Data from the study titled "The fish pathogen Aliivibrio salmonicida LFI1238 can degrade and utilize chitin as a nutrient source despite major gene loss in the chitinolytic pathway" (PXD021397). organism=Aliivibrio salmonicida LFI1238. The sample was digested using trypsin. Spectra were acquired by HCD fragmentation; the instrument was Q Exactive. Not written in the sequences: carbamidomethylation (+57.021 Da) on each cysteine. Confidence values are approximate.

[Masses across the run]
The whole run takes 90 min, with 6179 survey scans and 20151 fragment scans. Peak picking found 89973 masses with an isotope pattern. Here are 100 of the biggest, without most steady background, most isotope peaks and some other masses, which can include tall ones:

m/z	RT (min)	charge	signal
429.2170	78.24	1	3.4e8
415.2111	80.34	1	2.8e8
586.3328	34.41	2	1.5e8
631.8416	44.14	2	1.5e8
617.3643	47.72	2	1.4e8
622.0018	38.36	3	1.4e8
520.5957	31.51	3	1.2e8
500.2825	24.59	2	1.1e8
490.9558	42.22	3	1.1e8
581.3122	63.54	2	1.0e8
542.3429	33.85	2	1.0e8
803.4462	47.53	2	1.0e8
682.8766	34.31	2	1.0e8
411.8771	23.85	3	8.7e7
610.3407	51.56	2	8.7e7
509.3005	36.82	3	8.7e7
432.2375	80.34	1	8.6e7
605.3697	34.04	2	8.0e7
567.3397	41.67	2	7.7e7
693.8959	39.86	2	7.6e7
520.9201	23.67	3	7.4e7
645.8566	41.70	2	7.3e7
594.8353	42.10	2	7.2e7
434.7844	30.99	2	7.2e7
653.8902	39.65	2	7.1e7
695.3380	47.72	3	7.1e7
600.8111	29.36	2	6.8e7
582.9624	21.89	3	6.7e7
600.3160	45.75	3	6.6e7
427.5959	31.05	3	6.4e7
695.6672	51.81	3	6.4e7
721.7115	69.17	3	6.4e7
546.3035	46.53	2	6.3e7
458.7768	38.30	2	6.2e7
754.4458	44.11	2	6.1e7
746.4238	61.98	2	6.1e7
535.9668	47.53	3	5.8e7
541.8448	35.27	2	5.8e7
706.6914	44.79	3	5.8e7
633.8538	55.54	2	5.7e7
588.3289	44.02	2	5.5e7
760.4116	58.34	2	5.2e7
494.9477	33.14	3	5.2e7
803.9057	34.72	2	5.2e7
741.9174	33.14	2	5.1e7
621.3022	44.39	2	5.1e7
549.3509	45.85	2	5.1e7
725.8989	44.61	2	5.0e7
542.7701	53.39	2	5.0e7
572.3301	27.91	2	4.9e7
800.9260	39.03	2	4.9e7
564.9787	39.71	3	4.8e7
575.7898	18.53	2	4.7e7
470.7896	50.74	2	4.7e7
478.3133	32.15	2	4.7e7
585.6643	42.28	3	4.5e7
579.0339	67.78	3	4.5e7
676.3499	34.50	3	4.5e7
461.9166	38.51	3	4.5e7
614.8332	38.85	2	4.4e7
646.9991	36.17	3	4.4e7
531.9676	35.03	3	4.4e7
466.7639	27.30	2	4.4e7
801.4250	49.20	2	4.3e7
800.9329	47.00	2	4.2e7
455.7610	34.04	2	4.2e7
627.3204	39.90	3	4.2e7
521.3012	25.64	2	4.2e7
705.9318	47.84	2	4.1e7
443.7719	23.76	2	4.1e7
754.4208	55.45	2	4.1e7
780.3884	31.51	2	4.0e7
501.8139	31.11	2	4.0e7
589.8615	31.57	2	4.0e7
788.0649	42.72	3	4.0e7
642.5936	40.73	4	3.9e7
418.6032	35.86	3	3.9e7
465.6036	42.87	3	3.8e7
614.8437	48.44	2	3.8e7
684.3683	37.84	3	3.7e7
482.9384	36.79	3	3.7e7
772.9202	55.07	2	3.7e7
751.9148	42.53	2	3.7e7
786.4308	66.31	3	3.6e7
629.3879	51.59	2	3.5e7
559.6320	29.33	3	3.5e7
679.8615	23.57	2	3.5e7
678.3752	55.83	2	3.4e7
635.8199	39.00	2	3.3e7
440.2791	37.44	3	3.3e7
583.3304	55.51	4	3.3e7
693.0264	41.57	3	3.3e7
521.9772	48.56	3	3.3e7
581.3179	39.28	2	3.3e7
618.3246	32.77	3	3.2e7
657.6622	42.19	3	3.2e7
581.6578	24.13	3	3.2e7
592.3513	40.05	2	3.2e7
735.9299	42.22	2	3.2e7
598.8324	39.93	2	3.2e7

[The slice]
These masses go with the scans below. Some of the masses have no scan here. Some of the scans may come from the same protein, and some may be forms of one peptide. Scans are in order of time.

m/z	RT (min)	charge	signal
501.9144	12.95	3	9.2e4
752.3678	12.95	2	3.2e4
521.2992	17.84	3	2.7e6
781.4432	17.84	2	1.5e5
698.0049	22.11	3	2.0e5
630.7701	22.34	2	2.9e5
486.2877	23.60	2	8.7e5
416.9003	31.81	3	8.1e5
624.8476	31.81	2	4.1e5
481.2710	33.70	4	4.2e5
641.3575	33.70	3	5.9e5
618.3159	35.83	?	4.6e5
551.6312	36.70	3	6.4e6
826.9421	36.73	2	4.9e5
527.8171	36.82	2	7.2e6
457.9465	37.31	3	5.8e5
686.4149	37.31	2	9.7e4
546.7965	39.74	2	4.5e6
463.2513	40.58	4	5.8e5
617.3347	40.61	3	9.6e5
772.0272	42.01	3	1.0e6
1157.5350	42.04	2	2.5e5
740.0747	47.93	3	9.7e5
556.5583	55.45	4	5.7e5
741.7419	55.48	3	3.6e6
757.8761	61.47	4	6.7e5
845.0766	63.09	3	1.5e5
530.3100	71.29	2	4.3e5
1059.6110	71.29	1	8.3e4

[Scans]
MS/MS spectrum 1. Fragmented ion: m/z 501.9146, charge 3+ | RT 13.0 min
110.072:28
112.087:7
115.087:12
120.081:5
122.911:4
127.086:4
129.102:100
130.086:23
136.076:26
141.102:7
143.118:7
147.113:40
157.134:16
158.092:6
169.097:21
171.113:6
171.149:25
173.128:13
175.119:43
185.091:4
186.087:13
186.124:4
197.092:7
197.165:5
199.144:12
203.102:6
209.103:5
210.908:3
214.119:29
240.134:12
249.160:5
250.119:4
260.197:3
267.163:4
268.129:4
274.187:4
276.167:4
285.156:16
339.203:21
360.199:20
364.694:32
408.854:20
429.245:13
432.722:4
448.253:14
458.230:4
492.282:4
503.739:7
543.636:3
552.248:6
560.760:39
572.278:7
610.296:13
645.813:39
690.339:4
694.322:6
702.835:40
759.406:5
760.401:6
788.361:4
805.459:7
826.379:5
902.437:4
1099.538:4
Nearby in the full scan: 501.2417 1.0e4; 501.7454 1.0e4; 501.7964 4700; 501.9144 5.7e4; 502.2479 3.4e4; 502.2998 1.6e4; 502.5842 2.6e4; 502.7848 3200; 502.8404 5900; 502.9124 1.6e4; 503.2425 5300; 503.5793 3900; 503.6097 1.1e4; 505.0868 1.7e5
What each peak is: y1+ +R 175.12, y3+ +NA 360.20, y5+ +PD 572.28, y6++ +R 364.69, y8++ +YD 503.74, y9++ +N 560.76, y10++ +V 610.30, y11++ +A 645.81, y12++ +N 702.84, b2+ +VN 214.12, b3+ +A 285.16, y1-NH3+ 158.09, y7-NH3+ 826.38, y9-NH3++ 552.25, y12-NH3++ 694.32, b2-NH3+ 197.09, b3-NH3+ 268.13, a2+ 186.12, AV-CO internal 143.12, AV internal 171.11, NA internal 186.09, immonium R-NH3 112.09, immonium Y 136.08
Rank 1: VNAVNYDRPDNAR - high
Protein: Transcription termination factor Rho (rho, B6EPA6)

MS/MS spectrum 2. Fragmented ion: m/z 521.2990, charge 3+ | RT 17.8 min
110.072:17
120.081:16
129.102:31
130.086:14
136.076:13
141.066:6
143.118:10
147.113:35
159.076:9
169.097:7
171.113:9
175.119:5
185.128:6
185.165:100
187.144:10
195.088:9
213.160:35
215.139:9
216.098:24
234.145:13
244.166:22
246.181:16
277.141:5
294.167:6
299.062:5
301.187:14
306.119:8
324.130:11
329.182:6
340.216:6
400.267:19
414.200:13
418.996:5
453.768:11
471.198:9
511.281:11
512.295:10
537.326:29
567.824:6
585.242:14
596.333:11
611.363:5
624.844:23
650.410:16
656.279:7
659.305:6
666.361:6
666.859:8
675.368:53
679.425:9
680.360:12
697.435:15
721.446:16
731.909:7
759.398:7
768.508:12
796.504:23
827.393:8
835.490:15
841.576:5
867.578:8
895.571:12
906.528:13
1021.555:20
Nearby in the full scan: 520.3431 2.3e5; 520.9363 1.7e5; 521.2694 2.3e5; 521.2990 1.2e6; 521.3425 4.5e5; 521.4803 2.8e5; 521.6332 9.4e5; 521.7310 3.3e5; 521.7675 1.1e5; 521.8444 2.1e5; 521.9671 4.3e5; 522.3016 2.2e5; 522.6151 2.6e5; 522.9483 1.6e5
What each peak is: y1+ +K 147.11, y2+ +P 244.17, y3+ +R 400.27, y4+ +H 537.33, y5+ +L 650.41, y6+ +A 721.45, y7+ +N 835.49, y8+ +A 906.53, y8++ 453.77, y9+ +D 1021.56, y9++ 511.28, y10++ +I 567.82, y11++ +G 596.33, y12++ +G 624.84, y13++ +T 675.37, y14++ +L 731.91, b2+ +VL 213.16, y1-H2O+ 129.10, y1-NH3+ 130.09, y13-H2O++ 666.36, y13-NH3++ 666.86, a2+ 185.17, TG-H2O internal 141.07, GI-CO internal 143.12, TG internal 159.08, GI internal 171.11, AL internal 185.13, LT-CO internal 187.14, LT internal 215.14, TGG internal 216.10, HR internal 294.17, LTGG internal 329.18, IDAN internal 414.20, immonium H 110.07
Rank 1: VLTGGIDANALHRPK - high
Protein: Transcription termination factor Rho (rho, B6EPA6)

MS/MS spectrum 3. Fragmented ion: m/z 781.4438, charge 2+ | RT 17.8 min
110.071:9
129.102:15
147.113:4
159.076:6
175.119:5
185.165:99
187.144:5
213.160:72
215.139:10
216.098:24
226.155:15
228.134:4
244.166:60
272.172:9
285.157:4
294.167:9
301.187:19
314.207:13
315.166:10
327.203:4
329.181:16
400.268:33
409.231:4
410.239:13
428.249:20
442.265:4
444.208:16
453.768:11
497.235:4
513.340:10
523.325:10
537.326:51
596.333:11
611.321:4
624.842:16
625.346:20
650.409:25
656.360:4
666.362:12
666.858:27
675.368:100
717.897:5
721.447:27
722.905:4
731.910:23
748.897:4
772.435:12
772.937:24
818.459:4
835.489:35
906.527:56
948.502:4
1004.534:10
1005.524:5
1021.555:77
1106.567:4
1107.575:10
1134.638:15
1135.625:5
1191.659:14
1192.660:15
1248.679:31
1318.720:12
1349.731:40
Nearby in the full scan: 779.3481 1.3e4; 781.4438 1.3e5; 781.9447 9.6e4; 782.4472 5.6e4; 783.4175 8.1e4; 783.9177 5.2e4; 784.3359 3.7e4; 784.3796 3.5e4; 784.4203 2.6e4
The same neutral mass as scan 2, at another charge and at about the same time. The peaks in common include scan 2's y7+, y8+, y8++, y9+, y11++, y12++, y13++ and y14++.
What each peak is: y1+ +K 147.11, y2+ +P 244.17, y3+ +R 400.27, y4+ +H 537.33, y5+ +L 650.41, y6+ +A 721.45, y7+ +N 835.49, y8+ +A 906.53, y8++ 453.77, y9+ +D 1021.56, y10+ +I 1134.64, y11+ +G 1191.66, y11++ 596.33, y12+ +G 1248.68, y12++ 624.84, y13+ +T 1349.73, y13++ 675.37, y14++ +L 731.91, b2+ +VL 213.16, b3+ +T 314.21, b5+ +GG 428.25, b7+ +ID 656.36, b13+ 1318.72, y1-H2O+ 129.10, y2-H2O+ 226.16, y7-NH3+ 818.46, y9-NH3+ 1004.53, y13-H2O++ 666.36, y13-NH3++ 666.86, y14-H2O++ 722.91, b5-H2O+ 410.24, b6-H2O+ 523.33, a2+ 185.17, p-H2O++ 772.44, p-NH3++ 772.94, TG internal 159.08, LT-CO internal 187.14, LT internal 215.14, TGG internal 216.10, GGI internal 228.13, HR internal 294.17, LTGG internal 329.18, immonium H 110.07, y12++ M+1 625.35, y11+ M+1 1192.66
Rank 1: VLTGGIDANALHRPK - high
Protein: Transcription termination factor Rho (rho, B6EPA6)

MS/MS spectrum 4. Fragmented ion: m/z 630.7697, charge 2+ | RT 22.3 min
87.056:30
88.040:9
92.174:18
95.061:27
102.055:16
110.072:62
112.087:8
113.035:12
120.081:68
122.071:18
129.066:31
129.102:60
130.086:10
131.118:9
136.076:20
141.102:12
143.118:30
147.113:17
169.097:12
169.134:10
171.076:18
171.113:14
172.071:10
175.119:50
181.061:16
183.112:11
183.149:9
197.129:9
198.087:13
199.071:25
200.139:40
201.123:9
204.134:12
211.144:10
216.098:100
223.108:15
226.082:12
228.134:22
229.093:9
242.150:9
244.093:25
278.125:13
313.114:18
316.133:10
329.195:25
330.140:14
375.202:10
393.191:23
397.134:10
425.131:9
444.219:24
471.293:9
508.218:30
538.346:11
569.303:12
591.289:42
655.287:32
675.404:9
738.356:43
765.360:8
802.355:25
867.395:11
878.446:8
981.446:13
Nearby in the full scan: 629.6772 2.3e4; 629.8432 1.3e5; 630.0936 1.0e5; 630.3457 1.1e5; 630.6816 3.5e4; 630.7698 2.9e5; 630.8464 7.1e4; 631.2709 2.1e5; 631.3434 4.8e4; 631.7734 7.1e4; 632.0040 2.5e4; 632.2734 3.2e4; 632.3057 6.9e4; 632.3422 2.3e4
What each peak is: y1+ +R 175.12, y3+ +AM[Oxidation] 393.19, y4+ +D 508.22, y5+ +F 655.29, y6+ +F 802.36, b2+ +TN 216.10, b3+ +N 330.14, y3-CH4SO+ 329.20, y4-CH4SO+ 444.22, y5-CH4SO+ 591.29, y6-CH4SO+ 738.36, y7-CH4SO+ 867.40, y8-CH4SO+ 981.45, b2-H2O+ 198.09, b2-NH3+ 199.07, b3-NH3+ 313.11, immonium N 87.06, immonium D 88.04, immonium E 102.06, immonium R-NH3 112.09, immonium F 120.08
Rank 1: TNNEFFDAM[Oxidation]R - high
Protein: Transcription termination factor Rho (rho, B6EPA6)

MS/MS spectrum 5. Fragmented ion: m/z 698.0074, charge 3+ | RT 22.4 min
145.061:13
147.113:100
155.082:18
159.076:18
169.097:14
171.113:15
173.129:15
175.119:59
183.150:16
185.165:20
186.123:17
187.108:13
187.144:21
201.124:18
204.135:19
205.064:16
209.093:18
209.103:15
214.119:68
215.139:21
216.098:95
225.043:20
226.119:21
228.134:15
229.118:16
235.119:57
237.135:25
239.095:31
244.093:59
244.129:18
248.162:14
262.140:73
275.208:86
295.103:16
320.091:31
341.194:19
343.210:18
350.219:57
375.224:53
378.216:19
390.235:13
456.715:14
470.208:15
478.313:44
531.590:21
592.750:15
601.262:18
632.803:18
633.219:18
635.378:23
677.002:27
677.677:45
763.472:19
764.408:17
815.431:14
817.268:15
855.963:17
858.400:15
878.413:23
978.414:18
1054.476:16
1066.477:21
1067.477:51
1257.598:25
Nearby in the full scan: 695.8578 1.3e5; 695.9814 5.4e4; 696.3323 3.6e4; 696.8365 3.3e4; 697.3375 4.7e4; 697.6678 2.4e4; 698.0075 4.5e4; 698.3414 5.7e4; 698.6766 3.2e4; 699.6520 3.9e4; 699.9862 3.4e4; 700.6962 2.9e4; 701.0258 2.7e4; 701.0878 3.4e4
What each peak is: y1+ +K 147.11, y2+ +D 262.14, y3+ +I 375.22, y5+ +FL 635.38, b4+ 478.31, y2-H2O+ 244.13
Rank 1: KIVHPM[Oxidation]GESDAM[Oxidation]EFLIDK - fairly high
Protein: Transcription termination factor Rho (rho, B6EPA6)

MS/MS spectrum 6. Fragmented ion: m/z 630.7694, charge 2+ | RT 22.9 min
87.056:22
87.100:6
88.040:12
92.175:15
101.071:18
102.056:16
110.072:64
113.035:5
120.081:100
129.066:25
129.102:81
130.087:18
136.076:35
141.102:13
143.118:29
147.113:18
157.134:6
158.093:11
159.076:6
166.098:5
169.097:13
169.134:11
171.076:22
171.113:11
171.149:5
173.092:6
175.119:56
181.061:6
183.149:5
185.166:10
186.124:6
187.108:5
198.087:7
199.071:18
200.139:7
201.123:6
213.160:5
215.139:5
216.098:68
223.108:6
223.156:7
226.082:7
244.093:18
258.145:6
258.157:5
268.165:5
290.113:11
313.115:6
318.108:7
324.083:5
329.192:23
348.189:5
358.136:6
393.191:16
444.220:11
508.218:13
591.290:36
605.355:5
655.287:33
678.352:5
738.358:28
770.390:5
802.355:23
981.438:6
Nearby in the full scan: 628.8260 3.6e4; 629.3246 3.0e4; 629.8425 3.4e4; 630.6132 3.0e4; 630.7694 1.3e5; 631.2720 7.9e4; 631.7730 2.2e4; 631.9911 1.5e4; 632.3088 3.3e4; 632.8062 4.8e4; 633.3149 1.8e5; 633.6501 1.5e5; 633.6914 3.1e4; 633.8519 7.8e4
The same precursor as scan 4. Shared peaks include that scan's b2+, y1+, y3+, y4+, y5+ and y6+.
What each peak is: y1+ +R 175.12, y3+ +AM[Oxidation] 393.19, y4+ +D 508.22, y5+ +F 655.29, y6+ +F 802.36, b2+ +TN 216.10, y1-NH3+ 158.09, y2-CH4SO+ 258.16, y3-CH4SO+ 329.19, y4-CH4SO+ 444.22, y5-CH4SO+ 591.29, y6-CH4SO+ 738.36, y8-CH4SO+ 981.44, b2-H2O+ 198.09, b2-NH3+ 199.07, b3-NH3+ 313.12, NNE internal 358.14, immonium N 87.06, immonium D 88.04, immonium E 102.06, immonium F 120.08
Rank 1: TNNEFFDAM[Oxidation]R - high
Protein: Transcription termination factor Rho (rho, B6EPA6)

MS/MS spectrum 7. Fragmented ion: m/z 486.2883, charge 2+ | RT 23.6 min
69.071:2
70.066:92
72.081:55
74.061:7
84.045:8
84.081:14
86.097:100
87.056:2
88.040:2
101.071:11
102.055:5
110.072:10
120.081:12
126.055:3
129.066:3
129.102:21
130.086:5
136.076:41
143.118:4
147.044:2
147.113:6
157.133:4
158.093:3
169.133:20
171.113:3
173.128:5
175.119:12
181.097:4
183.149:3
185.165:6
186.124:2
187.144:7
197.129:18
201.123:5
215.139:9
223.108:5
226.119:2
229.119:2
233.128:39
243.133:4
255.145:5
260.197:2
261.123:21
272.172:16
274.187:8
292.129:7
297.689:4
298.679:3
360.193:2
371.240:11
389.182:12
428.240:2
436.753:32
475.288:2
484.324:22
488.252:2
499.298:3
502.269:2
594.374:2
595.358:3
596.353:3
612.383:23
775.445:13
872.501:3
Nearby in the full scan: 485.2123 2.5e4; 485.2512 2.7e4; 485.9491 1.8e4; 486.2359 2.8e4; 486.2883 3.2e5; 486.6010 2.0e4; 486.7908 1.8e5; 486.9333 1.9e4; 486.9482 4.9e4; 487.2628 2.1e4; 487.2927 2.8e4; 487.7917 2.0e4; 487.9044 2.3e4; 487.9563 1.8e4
What each peak is: y1+ +R 175.12, y2+ +P 272.17, y3+ +V 371.24, y4+ +I 484.32, y5+ +Q 612.38, y6+ +Y 775.45, y7+ +P 872.50, y7++ 436.75, b2+ +VP 197.13, b3+ +Y 360.19, b4+ +Q 488.25, y1-NH3+ 158.09, y2-NH3+ 255.15, y5-NH3+ 595.36, y7-NH3++ 428.24, a2+ 169.13, PY-CO internal 233.13, PY internal 261.12, YQ internal 292.13, PYQ internal 389.18, PYQI internal 502.27, immonium P 70.07, immonium V 72.08, immonium Q-NH3 84.05, immonium L/I 86.10, immonium Q 101.07, immonium Y 136.08
Rank 1: VPYQIVPR - high
Protein: UDP-glucose 4-epimerase (gne, B6EHF4)

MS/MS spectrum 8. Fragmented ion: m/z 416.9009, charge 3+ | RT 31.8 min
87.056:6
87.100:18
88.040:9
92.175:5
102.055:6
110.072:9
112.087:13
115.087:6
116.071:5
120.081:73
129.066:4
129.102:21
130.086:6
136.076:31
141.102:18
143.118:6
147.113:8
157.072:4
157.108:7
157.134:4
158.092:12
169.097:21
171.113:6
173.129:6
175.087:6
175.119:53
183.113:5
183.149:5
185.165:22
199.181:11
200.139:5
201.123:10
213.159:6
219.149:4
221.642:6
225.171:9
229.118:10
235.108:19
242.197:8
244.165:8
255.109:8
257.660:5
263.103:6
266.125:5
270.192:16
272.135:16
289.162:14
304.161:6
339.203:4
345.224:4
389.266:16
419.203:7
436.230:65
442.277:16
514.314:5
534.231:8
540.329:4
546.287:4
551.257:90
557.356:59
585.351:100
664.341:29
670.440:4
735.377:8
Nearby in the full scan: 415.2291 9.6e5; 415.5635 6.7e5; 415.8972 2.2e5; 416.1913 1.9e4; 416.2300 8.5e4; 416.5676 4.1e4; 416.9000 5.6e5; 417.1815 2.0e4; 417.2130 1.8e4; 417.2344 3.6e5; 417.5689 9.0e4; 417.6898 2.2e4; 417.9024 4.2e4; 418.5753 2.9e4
What each peak is: y1+ +R 175.12, y2+ +N 289.16, y3+ +F 436.23, y4+ +D 551.26, y5+ +I 664.34, y6+ +A 735.38, b2+ +RI 270.19, b4+ +FP 514.31, b4++ 257.66, b5+ +A 585.35, y1-H2O+ 157.11, y1-NH3+ 158.09, y2-NH3+ 272.14, y3-NH3+ 419.20, y4-NH3+ 534.23, a2+ 242.20, a3+ 389.27, a5+ 557.36, PA-CO internal 141.10, PA internal 169.10, ID-CO internal 201.12, ID internal 229.12, DF-CO internal 235.11, DF internal 263.10, immonium N 87.06, immonium D 88.04, immonium R-NH3 112.09, immonium F 120.08
Rank 1: RIFPAIDFNR - high
Protein: Transcription termination factor Rho (rho, B6EPA6)

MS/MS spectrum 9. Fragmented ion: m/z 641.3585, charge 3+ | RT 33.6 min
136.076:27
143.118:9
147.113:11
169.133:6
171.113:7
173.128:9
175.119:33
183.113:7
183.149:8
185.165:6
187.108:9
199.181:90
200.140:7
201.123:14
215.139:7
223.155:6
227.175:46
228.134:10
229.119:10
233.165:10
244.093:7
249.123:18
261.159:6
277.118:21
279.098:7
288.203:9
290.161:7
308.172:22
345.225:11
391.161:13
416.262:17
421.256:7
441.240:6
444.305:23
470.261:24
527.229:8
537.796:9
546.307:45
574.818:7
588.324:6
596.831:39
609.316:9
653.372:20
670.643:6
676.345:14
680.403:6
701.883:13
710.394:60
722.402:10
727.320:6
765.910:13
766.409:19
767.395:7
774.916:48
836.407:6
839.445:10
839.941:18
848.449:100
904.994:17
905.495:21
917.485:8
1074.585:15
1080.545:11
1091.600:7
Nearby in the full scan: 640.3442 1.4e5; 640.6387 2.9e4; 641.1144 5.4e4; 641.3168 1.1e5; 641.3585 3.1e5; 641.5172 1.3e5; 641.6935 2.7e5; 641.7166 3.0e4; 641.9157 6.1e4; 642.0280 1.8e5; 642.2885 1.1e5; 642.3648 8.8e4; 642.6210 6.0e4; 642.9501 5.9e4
What each peak is: y1+ +R 175.12, y2+ +L 288.20, y3+ +R 444.31, y7++ 441.24, y9+ +PL 1091.60, y9++ 546.31, y10++ +T 596.83, y11++ +L 653.37, y12++ +N 710.39, y13++ +E 774.92, y14++ +F 848.45, y15++ +L 904.99, b2+ +IL 227.18, y9-NH3+ 1074.59, y9-NH3++ 537.80, y12-NH3++ 701.88, y13-H2O++ 765.91, y13-NH3++ 766.41, y14-H2O++ 839.45, y14-NH3++ 839.94, a2+ 199.18, NL-CO internal 200.14, LT internal 215.14, NL internal 228.13, LF-CO internal 233.17, EN internal 244.09, FE-CO internal 249.12, LF internal 261.16, FE internal 277.12, FEN internal 391.16, y15++ M+1 905.50
Rank 1: ILFENLTPLHANDRLR - high
Protein: Transcription termination factor Rho (rho, B6EPA6)

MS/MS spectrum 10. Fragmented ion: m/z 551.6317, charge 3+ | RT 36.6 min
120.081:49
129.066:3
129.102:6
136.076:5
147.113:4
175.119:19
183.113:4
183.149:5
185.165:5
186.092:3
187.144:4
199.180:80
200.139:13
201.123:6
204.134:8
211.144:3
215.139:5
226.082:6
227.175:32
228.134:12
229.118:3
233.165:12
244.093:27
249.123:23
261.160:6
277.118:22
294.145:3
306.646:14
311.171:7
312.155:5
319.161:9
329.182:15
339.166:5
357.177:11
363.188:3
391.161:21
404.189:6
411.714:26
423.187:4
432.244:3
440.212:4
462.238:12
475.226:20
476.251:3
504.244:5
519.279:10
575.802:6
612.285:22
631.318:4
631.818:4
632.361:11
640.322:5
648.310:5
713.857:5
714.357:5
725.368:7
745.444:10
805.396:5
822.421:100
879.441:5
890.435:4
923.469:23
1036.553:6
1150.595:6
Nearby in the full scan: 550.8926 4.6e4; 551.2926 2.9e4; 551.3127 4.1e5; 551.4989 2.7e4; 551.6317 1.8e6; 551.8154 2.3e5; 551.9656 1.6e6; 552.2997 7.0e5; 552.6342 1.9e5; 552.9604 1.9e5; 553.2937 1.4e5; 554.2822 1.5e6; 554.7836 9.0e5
Compared with scan 9, this peptide measures about 269.18 Da lighter. Shared peaks include scan 9's b2+ and y1+. Moved by the same mass, divided by the ion's charge: scan 9's y7++ to 306.65 (y5++ here), y9+ to 822.42 (y7+ here), y9++ to 411.71 (y7++ here), y10++ to 462.24 (y8++ here), y12++ to 575.80 (y10++ here).
What each peak is: y1+ +R 175.12, y3+ +ND 404.19, y4+ +A 475.23, y5+ +H 612.29, y5++ 306.65, y6+ +L 725.37, y6++ 363.19, y7+ +P 822.42, y7++ 411.71, y8+ +T 923.47, y8++ 462.24, y9+ +L 1036.55, y10+ +N 1150.60, y10++ 575.80, y11++ +E 640.32, y12++ +F 713.86, b2+ +IL 227.18, y7-NH3+ 805.40, y11-H2O++ 631.32, a2+ 199.18, PL-CO internal 183.15, LT-CO internal 187.14, NL-CO internal 200.14, PL internal 211.14, LT internal 215.14, EN-H2O internal 226.08, NL internal 228.13, LF-CO internal 233.17, EN internal 244.09, FE-CO internal 249.12, LF internal 261.16, FE internal 277.12, NLT-H2O internal 311.17, NLT internal 329.18, ENL-H2O internal 339.17, ENL internal 357.18, FEN internal 391.16, LFEN internal 504.24, PLHAND internal 648.31, immonium F 120.08, y11-H2O++ M+1 631.82, y12++ M+1 714.36
Rank 1: ILFENLTPLHANDR - high
Protein: Transcription termination factor Rho (rho, B6EPA6)

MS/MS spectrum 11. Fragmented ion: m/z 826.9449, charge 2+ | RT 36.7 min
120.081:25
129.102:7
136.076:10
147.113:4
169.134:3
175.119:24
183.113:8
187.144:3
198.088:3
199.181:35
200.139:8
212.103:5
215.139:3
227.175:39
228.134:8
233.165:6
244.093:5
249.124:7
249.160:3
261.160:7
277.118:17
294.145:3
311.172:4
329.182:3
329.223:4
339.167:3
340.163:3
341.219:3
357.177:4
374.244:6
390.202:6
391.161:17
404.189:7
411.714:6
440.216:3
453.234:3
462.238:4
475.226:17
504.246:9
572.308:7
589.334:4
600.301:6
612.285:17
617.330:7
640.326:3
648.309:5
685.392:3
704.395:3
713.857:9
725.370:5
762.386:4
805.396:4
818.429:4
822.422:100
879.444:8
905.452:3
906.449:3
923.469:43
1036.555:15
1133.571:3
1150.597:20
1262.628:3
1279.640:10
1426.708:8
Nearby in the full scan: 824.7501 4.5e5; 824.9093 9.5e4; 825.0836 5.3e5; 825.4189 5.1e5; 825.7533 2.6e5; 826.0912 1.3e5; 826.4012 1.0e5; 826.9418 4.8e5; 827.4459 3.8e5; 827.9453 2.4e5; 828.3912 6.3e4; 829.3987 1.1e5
The same neutral mass as scan 10, at another charge and at about the same time. Shared peaks include that scan's y7+, y7++, y8+, y8++, y9+, y10+, y11++ and y12++.
What each peak is: y1+ +R 175.12, y3+ +ND 404.19, y4+ +A 475.23, y5+ +H 612.29, y6+ +L 725.37, y7+ +P 822.42, y7++ 411.71, y8+ +T 923.47, y8++ 462.24, y9+ +L 1036.56, y10+ +N 1150.60, y11+ +E 1279.64, y11++ 640.33, y12+ +F 1426.71, y12++ 713.86, b2+ +IL 227.18, b3+ +F 374.24, b5+ +EN 617.33, y7-NH3+ 805.40, y8-H2O+ 905.45, y8-NH3+ 906.45, y8-H2O++ 453.23, y10-NH3+ 1133.57, b5-NH3+ 600.30, a2+ 199.18, a5+ 589.33, p-NH3++ 818.43, LT-CO internal 187.14, NL-CO internal 200.14, LT internal 215.14, NL internal 228.13, LF-CO internal 233.17, EN internal 244.09, FE-CO internal 249.12, LF internal 261.16, FE internal 277.12, NLT-H2O internal 311.17, NLT internal 329.18, ENL-H2O internal 339.17, ENL internal 357.18, LFE internal 390.20, FEN internal 391.16, LFEN internal 504.25, PLHAND internal 648.31, immonium F 120.08
Rank 1: ILFENLTPLHANDR - high
Protein: Transcription termination factor Rho (rho, B6EPA6)

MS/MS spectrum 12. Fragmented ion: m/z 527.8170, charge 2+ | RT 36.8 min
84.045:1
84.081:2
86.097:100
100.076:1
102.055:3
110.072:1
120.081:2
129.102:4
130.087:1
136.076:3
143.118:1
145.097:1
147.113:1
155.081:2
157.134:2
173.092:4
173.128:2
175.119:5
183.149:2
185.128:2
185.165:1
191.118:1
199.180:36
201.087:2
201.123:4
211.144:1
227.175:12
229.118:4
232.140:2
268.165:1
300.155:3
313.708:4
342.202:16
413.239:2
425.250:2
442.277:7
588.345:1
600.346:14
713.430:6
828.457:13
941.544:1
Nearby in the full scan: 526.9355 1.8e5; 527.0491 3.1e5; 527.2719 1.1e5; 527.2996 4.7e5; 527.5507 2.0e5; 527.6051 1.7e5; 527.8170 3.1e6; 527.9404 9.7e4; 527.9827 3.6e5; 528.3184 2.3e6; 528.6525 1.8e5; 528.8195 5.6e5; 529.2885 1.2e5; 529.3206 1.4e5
What each peak is: y1+ +R 175.12, y2+ +G 232.14, y4+ +PI 442.28, y6+ +AS 600.35, y7+ +L 713.43, y8+ +D 828.46, y9+ +L 941.54, b2+ +IL 227.18, b3+ +D 342.20, y4-NH3+ 425.25, a2+ 199.18, LA-CO internal 157.13, PI-CO internal 183.15, LA internal 185.13, LD-CO internal 201.12, PI internal 211.14, LD internal 229.12, PIG internal 268.17, DLA internal 300.16, LDLA internal 413.24, immonium L/I 86.10
Rank 1: ILDLASPIGR - high
Protein: Transcription termination factor Rho (rho, B6EPA6)

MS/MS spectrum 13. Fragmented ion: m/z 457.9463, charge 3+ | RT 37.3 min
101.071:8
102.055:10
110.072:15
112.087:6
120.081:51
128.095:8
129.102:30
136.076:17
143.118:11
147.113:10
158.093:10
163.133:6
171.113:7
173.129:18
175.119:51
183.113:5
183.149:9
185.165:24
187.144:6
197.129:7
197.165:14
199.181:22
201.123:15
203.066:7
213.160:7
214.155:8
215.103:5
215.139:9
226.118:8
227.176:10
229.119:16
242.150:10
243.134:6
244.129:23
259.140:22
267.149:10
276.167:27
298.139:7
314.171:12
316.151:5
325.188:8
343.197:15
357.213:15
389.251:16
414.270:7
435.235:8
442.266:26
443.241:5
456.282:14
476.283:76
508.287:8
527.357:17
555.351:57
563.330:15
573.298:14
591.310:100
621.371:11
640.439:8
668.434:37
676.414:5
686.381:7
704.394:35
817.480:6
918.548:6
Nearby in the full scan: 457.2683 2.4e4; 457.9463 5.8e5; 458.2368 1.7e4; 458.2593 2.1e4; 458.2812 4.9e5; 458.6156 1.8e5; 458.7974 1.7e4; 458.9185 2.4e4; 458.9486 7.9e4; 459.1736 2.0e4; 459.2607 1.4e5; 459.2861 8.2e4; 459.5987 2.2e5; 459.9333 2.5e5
What each peak is: y1+ +R 175.12, y2+ +T 276.17, y3+ +I 389.25, y4+ +S 476.28, y5+ +D 591.31, y6+ +L 704.39, y7+ +L 817.48, b2+ +KD 244.13, b3+ +V 343.20, b4+ +V 442.27, b5+ +I 555.35, b6+ +L 668.43, y1-NH3+ 158.09, y2-NH3+ 259.14, y5-H2O+ 573.30, y6-H2O+ 686.38, b2-H2O+ 226.12, b3-H2O+ 325.19, a4+ 414.27, a5+ 527.36, a6+ 640.44, SI-CO internal 173.13, SI-H2O internal 183.11, VI-CO internal 185.17, IT-CO internal 187.14, IT-H2O internal 197.13, IL-CO internal 199.18, SI internal 201.12, DS internal 203.07, VI internal 213.16, DV internal 215.10, IT internal 215.14, IL internal 227.18, LD internal 229.12, LDS-H2O internal 298.14, DVV internal 314.17, LDS internal 316.15, immonium R-NH3 112.09
Rank 1: KDVVILLDSITR - high
Protein: Transcription termination factor Rho (rho, B6EPA6)

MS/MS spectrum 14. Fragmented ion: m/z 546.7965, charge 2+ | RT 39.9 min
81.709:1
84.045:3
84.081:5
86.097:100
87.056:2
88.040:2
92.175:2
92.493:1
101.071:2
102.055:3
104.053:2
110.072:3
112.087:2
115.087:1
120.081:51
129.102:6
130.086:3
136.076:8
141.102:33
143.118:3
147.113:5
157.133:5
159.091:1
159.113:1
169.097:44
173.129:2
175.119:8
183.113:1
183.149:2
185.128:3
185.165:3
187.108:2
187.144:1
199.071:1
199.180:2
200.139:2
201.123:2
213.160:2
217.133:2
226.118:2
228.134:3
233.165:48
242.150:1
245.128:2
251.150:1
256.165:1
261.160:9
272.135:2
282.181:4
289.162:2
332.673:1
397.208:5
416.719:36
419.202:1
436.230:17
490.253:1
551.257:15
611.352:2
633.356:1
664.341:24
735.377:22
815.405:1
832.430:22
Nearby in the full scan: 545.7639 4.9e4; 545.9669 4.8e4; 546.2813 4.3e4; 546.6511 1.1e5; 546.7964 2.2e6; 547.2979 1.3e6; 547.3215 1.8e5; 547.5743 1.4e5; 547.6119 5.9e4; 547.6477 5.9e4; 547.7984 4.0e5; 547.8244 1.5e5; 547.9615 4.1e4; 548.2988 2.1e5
Against scan 8, this peptide measures about 156.10 Da lighter. The peaks in common include scan 8's y1+, y2+, y3+, y4+, y5+ and y6+.
What each peak is: y1+ +R 175.12, y2+ +N 289.16, y3+ +F 436.23, y4+ +D 551.26, y5+ +I 664.34, y5++ 332.67, y6+ +A 735.38, y7+ +P 832.43, y7++ 416.72, y8++ +F 490.25, b2+ +IF 261.16, y2-NH3+ 272.14, y3-NH3+ 419.20, y7-NH3+ 815.41, a2+ 233.17, PA-CO internal 141.10, AI-CO internal 157.13, PA internal 169.10, AI internal 185.13, FP-CO internal 217.13, FP internal 245.13, PAI internal 282.18, PAID internal 397.21, immonium L/I 86.10, immonium N 87.06, immonium D 88.04, immonium R-NH3 112.09, immonium F 120.08
Rank 1: IFPAIDFNR - high
Protein: Transcription termination factor Rho (rho, B6EPA6)

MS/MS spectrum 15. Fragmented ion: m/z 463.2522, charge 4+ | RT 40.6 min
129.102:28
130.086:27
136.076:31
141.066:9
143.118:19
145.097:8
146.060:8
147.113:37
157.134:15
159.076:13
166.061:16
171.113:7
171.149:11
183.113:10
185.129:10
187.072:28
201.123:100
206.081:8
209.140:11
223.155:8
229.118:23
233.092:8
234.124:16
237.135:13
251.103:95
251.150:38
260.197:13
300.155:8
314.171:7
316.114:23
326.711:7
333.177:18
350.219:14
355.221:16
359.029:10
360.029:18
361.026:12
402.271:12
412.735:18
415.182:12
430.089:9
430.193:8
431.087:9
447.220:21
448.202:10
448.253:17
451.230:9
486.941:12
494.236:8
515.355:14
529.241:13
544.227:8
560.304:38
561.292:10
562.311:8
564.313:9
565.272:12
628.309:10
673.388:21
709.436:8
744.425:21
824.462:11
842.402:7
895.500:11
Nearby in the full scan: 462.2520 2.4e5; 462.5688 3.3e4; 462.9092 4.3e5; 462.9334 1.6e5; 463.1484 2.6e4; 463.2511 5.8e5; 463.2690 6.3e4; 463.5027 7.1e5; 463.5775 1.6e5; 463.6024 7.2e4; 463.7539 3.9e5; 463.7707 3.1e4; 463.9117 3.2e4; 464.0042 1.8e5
What each peak is: y1+ +K 147.11, y2+ +L 260.20, y4+ +AA 402.27, y5+ +L 515.36, y6++ +H 326.71, y7+ +G 709.44, y7++ 355.22, y8+ +D 824.46, y8++ 412.74, y9+ +A 895.50, y9++ 448.25, y11++ +DL 562.31, y14+++ +HVV 486.94, b4+ 529.24, b5+ +V 628.31, b7+ +VD 842.40, y1-H2O+ 129.10, y1-NH3+ 130.09, a2+ 251.10, DLA internal 300.16, VVD internal 314.17, IHV internal 350.22, DLAD internal 415.18, HVVD internal 451.23, immonium Y 136.08
Rank 1: DYIHVVDLADGHLAALK - high
Protein: UDP-glucose 4-epimerase (gne, B6EHF4)

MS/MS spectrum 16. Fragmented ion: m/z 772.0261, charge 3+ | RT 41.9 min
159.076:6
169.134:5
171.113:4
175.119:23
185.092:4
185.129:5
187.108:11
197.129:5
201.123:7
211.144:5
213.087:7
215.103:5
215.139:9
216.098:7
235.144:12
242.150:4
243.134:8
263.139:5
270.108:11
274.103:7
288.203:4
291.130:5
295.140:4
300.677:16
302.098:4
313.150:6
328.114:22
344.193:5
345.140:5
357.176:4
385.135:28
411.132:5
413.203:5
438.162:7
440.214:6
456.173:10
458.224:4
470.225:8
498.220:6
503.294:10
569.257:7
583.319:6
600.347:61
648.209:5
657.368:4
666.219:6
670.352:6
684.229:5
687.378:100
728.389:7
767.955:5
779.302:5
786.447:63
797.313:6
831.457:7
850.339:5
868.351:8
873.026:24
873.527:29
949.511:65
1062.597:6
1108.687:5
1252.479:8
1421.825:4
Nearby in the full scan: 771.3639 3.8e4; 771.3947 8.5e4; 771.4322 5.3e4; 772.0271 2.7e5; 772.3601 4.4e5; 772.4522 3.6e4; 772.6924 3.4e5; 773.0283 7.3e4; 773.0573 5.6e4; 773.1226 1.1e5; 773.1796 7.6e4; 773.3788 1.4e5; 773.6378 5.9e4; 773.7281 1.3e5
What each peak is: y1+ +R 175.12, y2+ +I 288.20, y4+ +SQ 503.29, y5+ +P 600.35, y5++ 300.68, y6+ +S 687.38, y6++ 344.19, y7+ +V 786.45, y8+ +Y 949.51, y9+ +I 1062.60, b2+ +SA 159.08, b3+ +D 274.10, b6+ +CSY 684.23, b7+ +L 797.31, b8+ +A 868.35, b12+ 1252.48, y5-NH3+ 583.32, y6-NH3+ 670.35, b6-H2O+ 666.22, b7-H2O+ 779.30, b8-H2O+ 850.34, SP internal 185.09, LA internal 185.13, VS internal 187.11, PD internal 213.09, SQ internal 216.10, YV-CO internal 235.14, QI internal 242.15, YV internal 263.14, GPD internal 270.11, PSQ-H2O internal 295.14, PSQ internal 313.15, PDD internal 328.11, GPDD internal 385.14, CSY internal 411.13
Rank 1: SADCSYLAGPDDIYVSPSQIR - high
Protein: Transcription termination factor Rho (rho, B6EPA6)

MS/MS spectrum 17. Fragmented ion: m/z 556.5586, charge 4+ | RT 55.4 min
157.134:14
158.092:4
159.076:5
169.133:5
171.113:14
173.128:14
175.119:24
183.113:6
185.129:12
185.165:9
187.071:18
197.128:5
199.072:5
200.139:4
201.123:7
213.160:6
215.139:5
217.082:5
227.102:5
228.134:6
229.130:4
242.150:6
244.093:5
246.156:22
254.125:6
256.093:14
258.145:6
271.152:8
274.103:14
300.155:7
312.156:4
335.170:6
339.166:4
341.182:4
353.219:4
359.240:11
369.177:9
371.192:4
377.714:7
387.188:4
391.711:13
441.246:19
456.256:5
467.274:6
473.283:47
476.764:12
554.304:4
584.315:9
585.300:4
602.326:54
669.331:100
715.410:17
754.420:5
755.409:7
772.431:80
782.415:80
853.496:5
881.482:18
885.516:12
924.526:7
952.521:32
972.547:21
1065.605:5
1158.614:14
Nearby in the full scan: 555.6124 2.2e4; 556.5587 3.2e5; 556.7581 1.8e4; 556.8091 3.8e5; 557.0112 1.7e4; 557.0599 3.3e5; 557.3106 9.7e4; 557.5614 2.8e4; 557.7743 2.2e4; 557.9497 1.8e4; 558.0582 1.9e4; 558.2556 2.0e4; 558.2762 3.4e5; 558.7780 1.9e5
What each peak is: y1+ +R 175.12, y2+ +A 246.16, y3+ +L 359.24, y4+ +N 473.28, y5+ +E 602.33, y6+ +L 715.41, y7+ +G 772.43, y8+ +L 885.52, y9+ +S 972.55, y11+ +GE 1158.61, b2+ +NR 271.15, b4+ +PV 467.27, b5+ +S 554.30, b6+ +D 669.33, b6++ 335.17, b7+ +L 782.42, b7++ 391.71, b8+ +V 881.48, b8++ 441.25, b9+ +A 952.52, b9++ 476.76, b10+ +L 1065.61, y1-NH3+ 158.09, y2-NH3+ 229.13, y4-NH3+ 456.26, y5-H2O+ 584.32, y5-NH3+ 585.30, y7-H2O+ 754.42, y7-NH3+ 755.41, y7-H2O++ 377.71, b2-NH3+ 254.13, a9+ 924.53, AL-CO internal 157.13, GE-CO internal 159.08, PV-CO internal 169.13, VA internal 171.11, SL-CO internal 173.13, SL-H2O internal 183.11, AL internal 185.13, LV-CO internal 185.17, GE internal 187.07, PV internal 197.13, ES-H2O internal 199.07, NL-CO internal 200.14, SL internal 201.12, LV internal 213.16, ES internal 217.08, NL internal 228.13, ALG internal 242.15, EN internal 244.09, GES-H2O internal 256.09, SLG internal 258.15, GES internal 274.10, LGE internal 300.16, ALGE internal 371.19, LGES internal 387.19
Rank 1: NRPVSDLVALGESLGLENLAR - high
Protein: Transcription termination factor Rho (rho, B6EPA6)

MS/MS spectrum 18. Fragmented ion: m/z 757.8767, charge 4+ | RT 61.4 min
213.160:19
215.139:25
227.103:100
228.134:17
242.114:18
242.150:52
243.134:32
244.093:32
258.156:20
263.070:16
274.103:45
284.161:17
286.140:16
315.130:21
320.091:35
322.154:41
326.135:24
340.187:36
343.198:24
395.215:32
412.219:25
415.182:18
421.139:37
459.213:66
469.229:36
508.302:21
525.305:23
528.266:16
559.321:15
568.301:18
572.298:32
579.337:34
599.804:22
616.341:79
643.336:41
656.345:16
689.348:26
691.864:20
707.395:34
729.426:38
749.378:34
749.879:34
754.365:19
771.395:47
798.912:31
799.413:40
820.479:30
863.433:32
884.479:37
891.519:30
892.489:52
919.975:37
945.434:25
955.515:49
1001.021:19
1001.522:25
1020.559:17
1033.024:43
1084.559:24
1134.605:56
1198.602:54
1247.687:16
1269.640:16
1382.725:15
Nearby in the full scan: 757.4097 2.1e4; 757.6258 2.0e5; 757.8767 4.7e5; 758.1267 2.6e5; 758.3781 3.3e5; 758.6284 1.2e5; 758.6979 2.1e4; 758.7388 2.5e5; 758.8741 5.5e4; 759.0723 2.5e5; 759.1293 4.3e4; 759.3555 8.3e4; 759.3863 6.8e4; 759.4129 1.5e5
What each peak is: -
Rank 1: unidentified
Some peaks fit a peptide that may have been co-isolated: GIATSLTGDM[Oxidation]PEIEVDAINEALQALHM[Oxidation]R, 4+, precursor 757.63. Ions: b3+ 242.15, y2+ 322.15, b4+ 343.20, y3+ 459.21, y4+ 572.30, y5+ 643.34, y6+ 771.40, y7+ 884.48, y8+ 955.52, y9+ 1084.56, y10+ 1198.60, y12+ 1382.73

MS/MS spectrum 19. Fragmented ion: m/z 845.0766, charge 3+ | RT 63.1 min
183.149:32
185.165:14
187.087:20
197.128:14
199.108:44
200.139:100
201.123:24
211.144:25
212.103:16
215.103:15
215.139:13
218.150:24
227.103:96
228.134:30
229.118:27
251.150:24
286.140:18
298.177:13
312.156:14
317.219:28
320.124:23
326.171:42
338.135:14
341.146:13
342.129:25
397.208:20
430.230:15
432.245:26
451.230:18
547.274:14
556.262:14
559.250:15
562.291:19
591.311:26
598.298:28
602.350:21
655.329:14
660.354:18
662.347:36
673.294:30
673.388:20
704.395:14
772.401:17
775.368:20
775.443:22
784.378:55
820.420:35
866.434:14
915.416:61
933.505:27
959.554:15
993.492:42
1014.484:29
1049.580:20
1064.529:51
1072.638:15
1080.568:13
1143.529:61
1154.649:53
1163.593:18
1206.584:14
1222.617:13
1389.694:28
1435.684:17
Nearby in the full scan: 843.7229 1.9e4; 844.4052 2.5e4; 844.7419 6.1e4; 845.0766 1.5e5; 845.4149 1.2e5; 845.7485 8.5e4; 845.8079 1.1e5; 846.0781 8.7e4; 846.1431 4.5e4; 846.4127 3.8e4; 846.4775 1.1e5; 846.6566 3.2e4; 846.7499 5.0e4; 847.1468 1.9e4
What each peak is: -
Rank 1: not identified
Some peaks fit a peptide that may have been co-isolated: HLAEFWMVEPEVAFADLDDVAK, 3+, precursor 844.74. Ions: y2+ 218.15, b2+ 251.15, y3+ 317.22, y4+ 432.25, b4+ 451.23, y5+ 547.27, b5+ 598.30, y6+ 660.35, b6+ 784.38, b7+ 915.42, y9+ 993.49, b8+ 1014.48, y10+ 1064.53, b9+ 1143.53, y11+ 1163.59, y13+ 1389.69

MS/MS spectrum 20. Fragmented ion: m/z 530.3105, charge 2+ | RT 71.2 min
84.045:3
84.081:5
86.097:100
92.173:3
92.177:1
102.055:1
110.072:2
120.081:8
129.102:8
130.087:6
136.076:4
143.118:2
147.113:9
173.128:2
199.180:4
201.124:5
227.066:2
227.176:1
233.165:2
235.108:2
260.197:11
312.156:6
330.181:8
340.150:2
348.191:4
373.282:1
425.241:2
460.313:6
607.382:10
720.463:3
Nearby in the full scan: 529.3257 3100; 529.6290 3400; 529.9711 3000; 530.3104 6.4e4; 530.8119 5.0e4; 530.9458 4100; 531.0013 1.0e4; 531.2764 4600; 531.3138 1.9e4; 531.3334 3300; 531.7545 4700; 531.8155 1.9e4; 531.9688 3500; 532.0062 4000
What each peak is: y1+ +K 147.11, y2+ +L 260.20, y3+ +I 373.28, y4+ +S 460.31, y5+ +F 607.38, y6+ +I 720.46, b2+ +[Gln->pyro-Glu]-QD 227.07, b3+ +I 340.15, y1-H2O+ 129.10, y1-NH3+ 130.09, a1+ 84.05, a3+ 312.16, SI-CO internal 173.13, II-CO internal 199.18, SI internal 201.12, II internal 227.18, FS internal 235.11, IFS-H2O internal 330.18, IFS internal 348.19, immonium K-NH3 84.08, immonium L/I 86.10, immonium F 120.08
Rank 1: [Gln->pyro-Glu]-QDIIFSILK - high
Protein: Transcription termination factor Rho (rho, B6EPA6)

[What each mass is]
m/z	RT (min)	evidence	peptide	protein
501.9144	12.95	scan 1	VNAVNYDRPDNAR	rho
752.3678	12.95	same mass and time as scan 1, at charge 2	VNAVNYDRPDNAR	rho
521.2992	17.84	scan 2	VLTGGIDANALHRPK	rho
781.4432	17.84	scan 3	VLTGGIDANALHRPK	rho
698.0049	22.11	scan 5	KIVHPM[Oxidation]GESDAM[Oxidation]EFLIDK	rho
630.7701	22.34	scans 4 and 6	TNNEFFDAM[Oxidation]R	rho
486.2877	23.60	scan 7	VPYQIVPR	gne
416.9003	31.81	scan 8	RIFPAIDFNR	rho
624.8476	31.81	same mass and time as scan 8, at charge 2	RIFPAIDFNR	rho
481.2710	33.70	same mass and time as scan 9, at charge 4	ILFENLTPLHANDRLR	rho
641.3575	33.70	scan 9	ILFENLTPLHANDRLR	rho
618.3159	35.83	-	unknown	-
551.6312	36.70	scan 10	ILFENLTPLHANDR	rho
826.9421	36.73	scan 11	ILFENLTPLHANDR	rho
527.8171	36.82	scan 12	ILDLASPIGR	rho
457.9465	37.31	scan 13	KDVVILLDSITR	rho
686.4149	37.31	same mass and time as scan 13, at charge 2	KDVVILLDSITR	rho
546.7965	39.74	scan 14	IFPAIDFNR	rho
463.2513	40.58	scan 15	DYIHVVDLADGHLAALK	gne
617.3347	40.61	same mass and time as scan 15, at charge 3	DYIHVVDLADGHLAALK	gne
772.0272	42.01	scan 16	SADCSYLAGPDDIYVSPSQIR	rho
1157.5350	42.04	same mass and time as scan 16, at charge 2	SADCSYLAGPDDIYVSPSQIR	rho
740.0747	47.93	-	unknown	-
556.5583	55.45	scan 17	NRPVSDLVALGESLGLENLAR	rho
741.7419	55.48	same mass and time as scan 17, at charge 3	NRPVSDLVALGESLGLENLAR	rho
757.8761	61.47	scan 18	unknown	-
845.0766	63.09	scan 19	unknown	-
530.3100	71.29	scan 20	[Gln->pyro-Glu]-QDIIFSILK	rho
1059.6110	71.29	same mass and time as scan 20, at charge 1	[Gln->pyro-Glu]-QDIIFSILK	rho

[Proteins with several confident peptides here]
- Scans 1, 2, 3, 4, 5, 6, 8, 9, 10, 11, 12, 13, 14, 16, 17 and 20: 13 peptides of Transcription termination factor Rho (rho, B6EPA6). These scans cover residues 8-28, 32-40, 67-87, 116-128, 131-146, 161-170, 258-269, 284-298, 353-362, 385-402 and 408-417 of its 419 residues.
- Scans 7 and 15: 2 peptides of UDP-glucose 4-epimerase (gne, B6EHF4). These scans cover residues 231-247 and 283-290 of its 335 residues.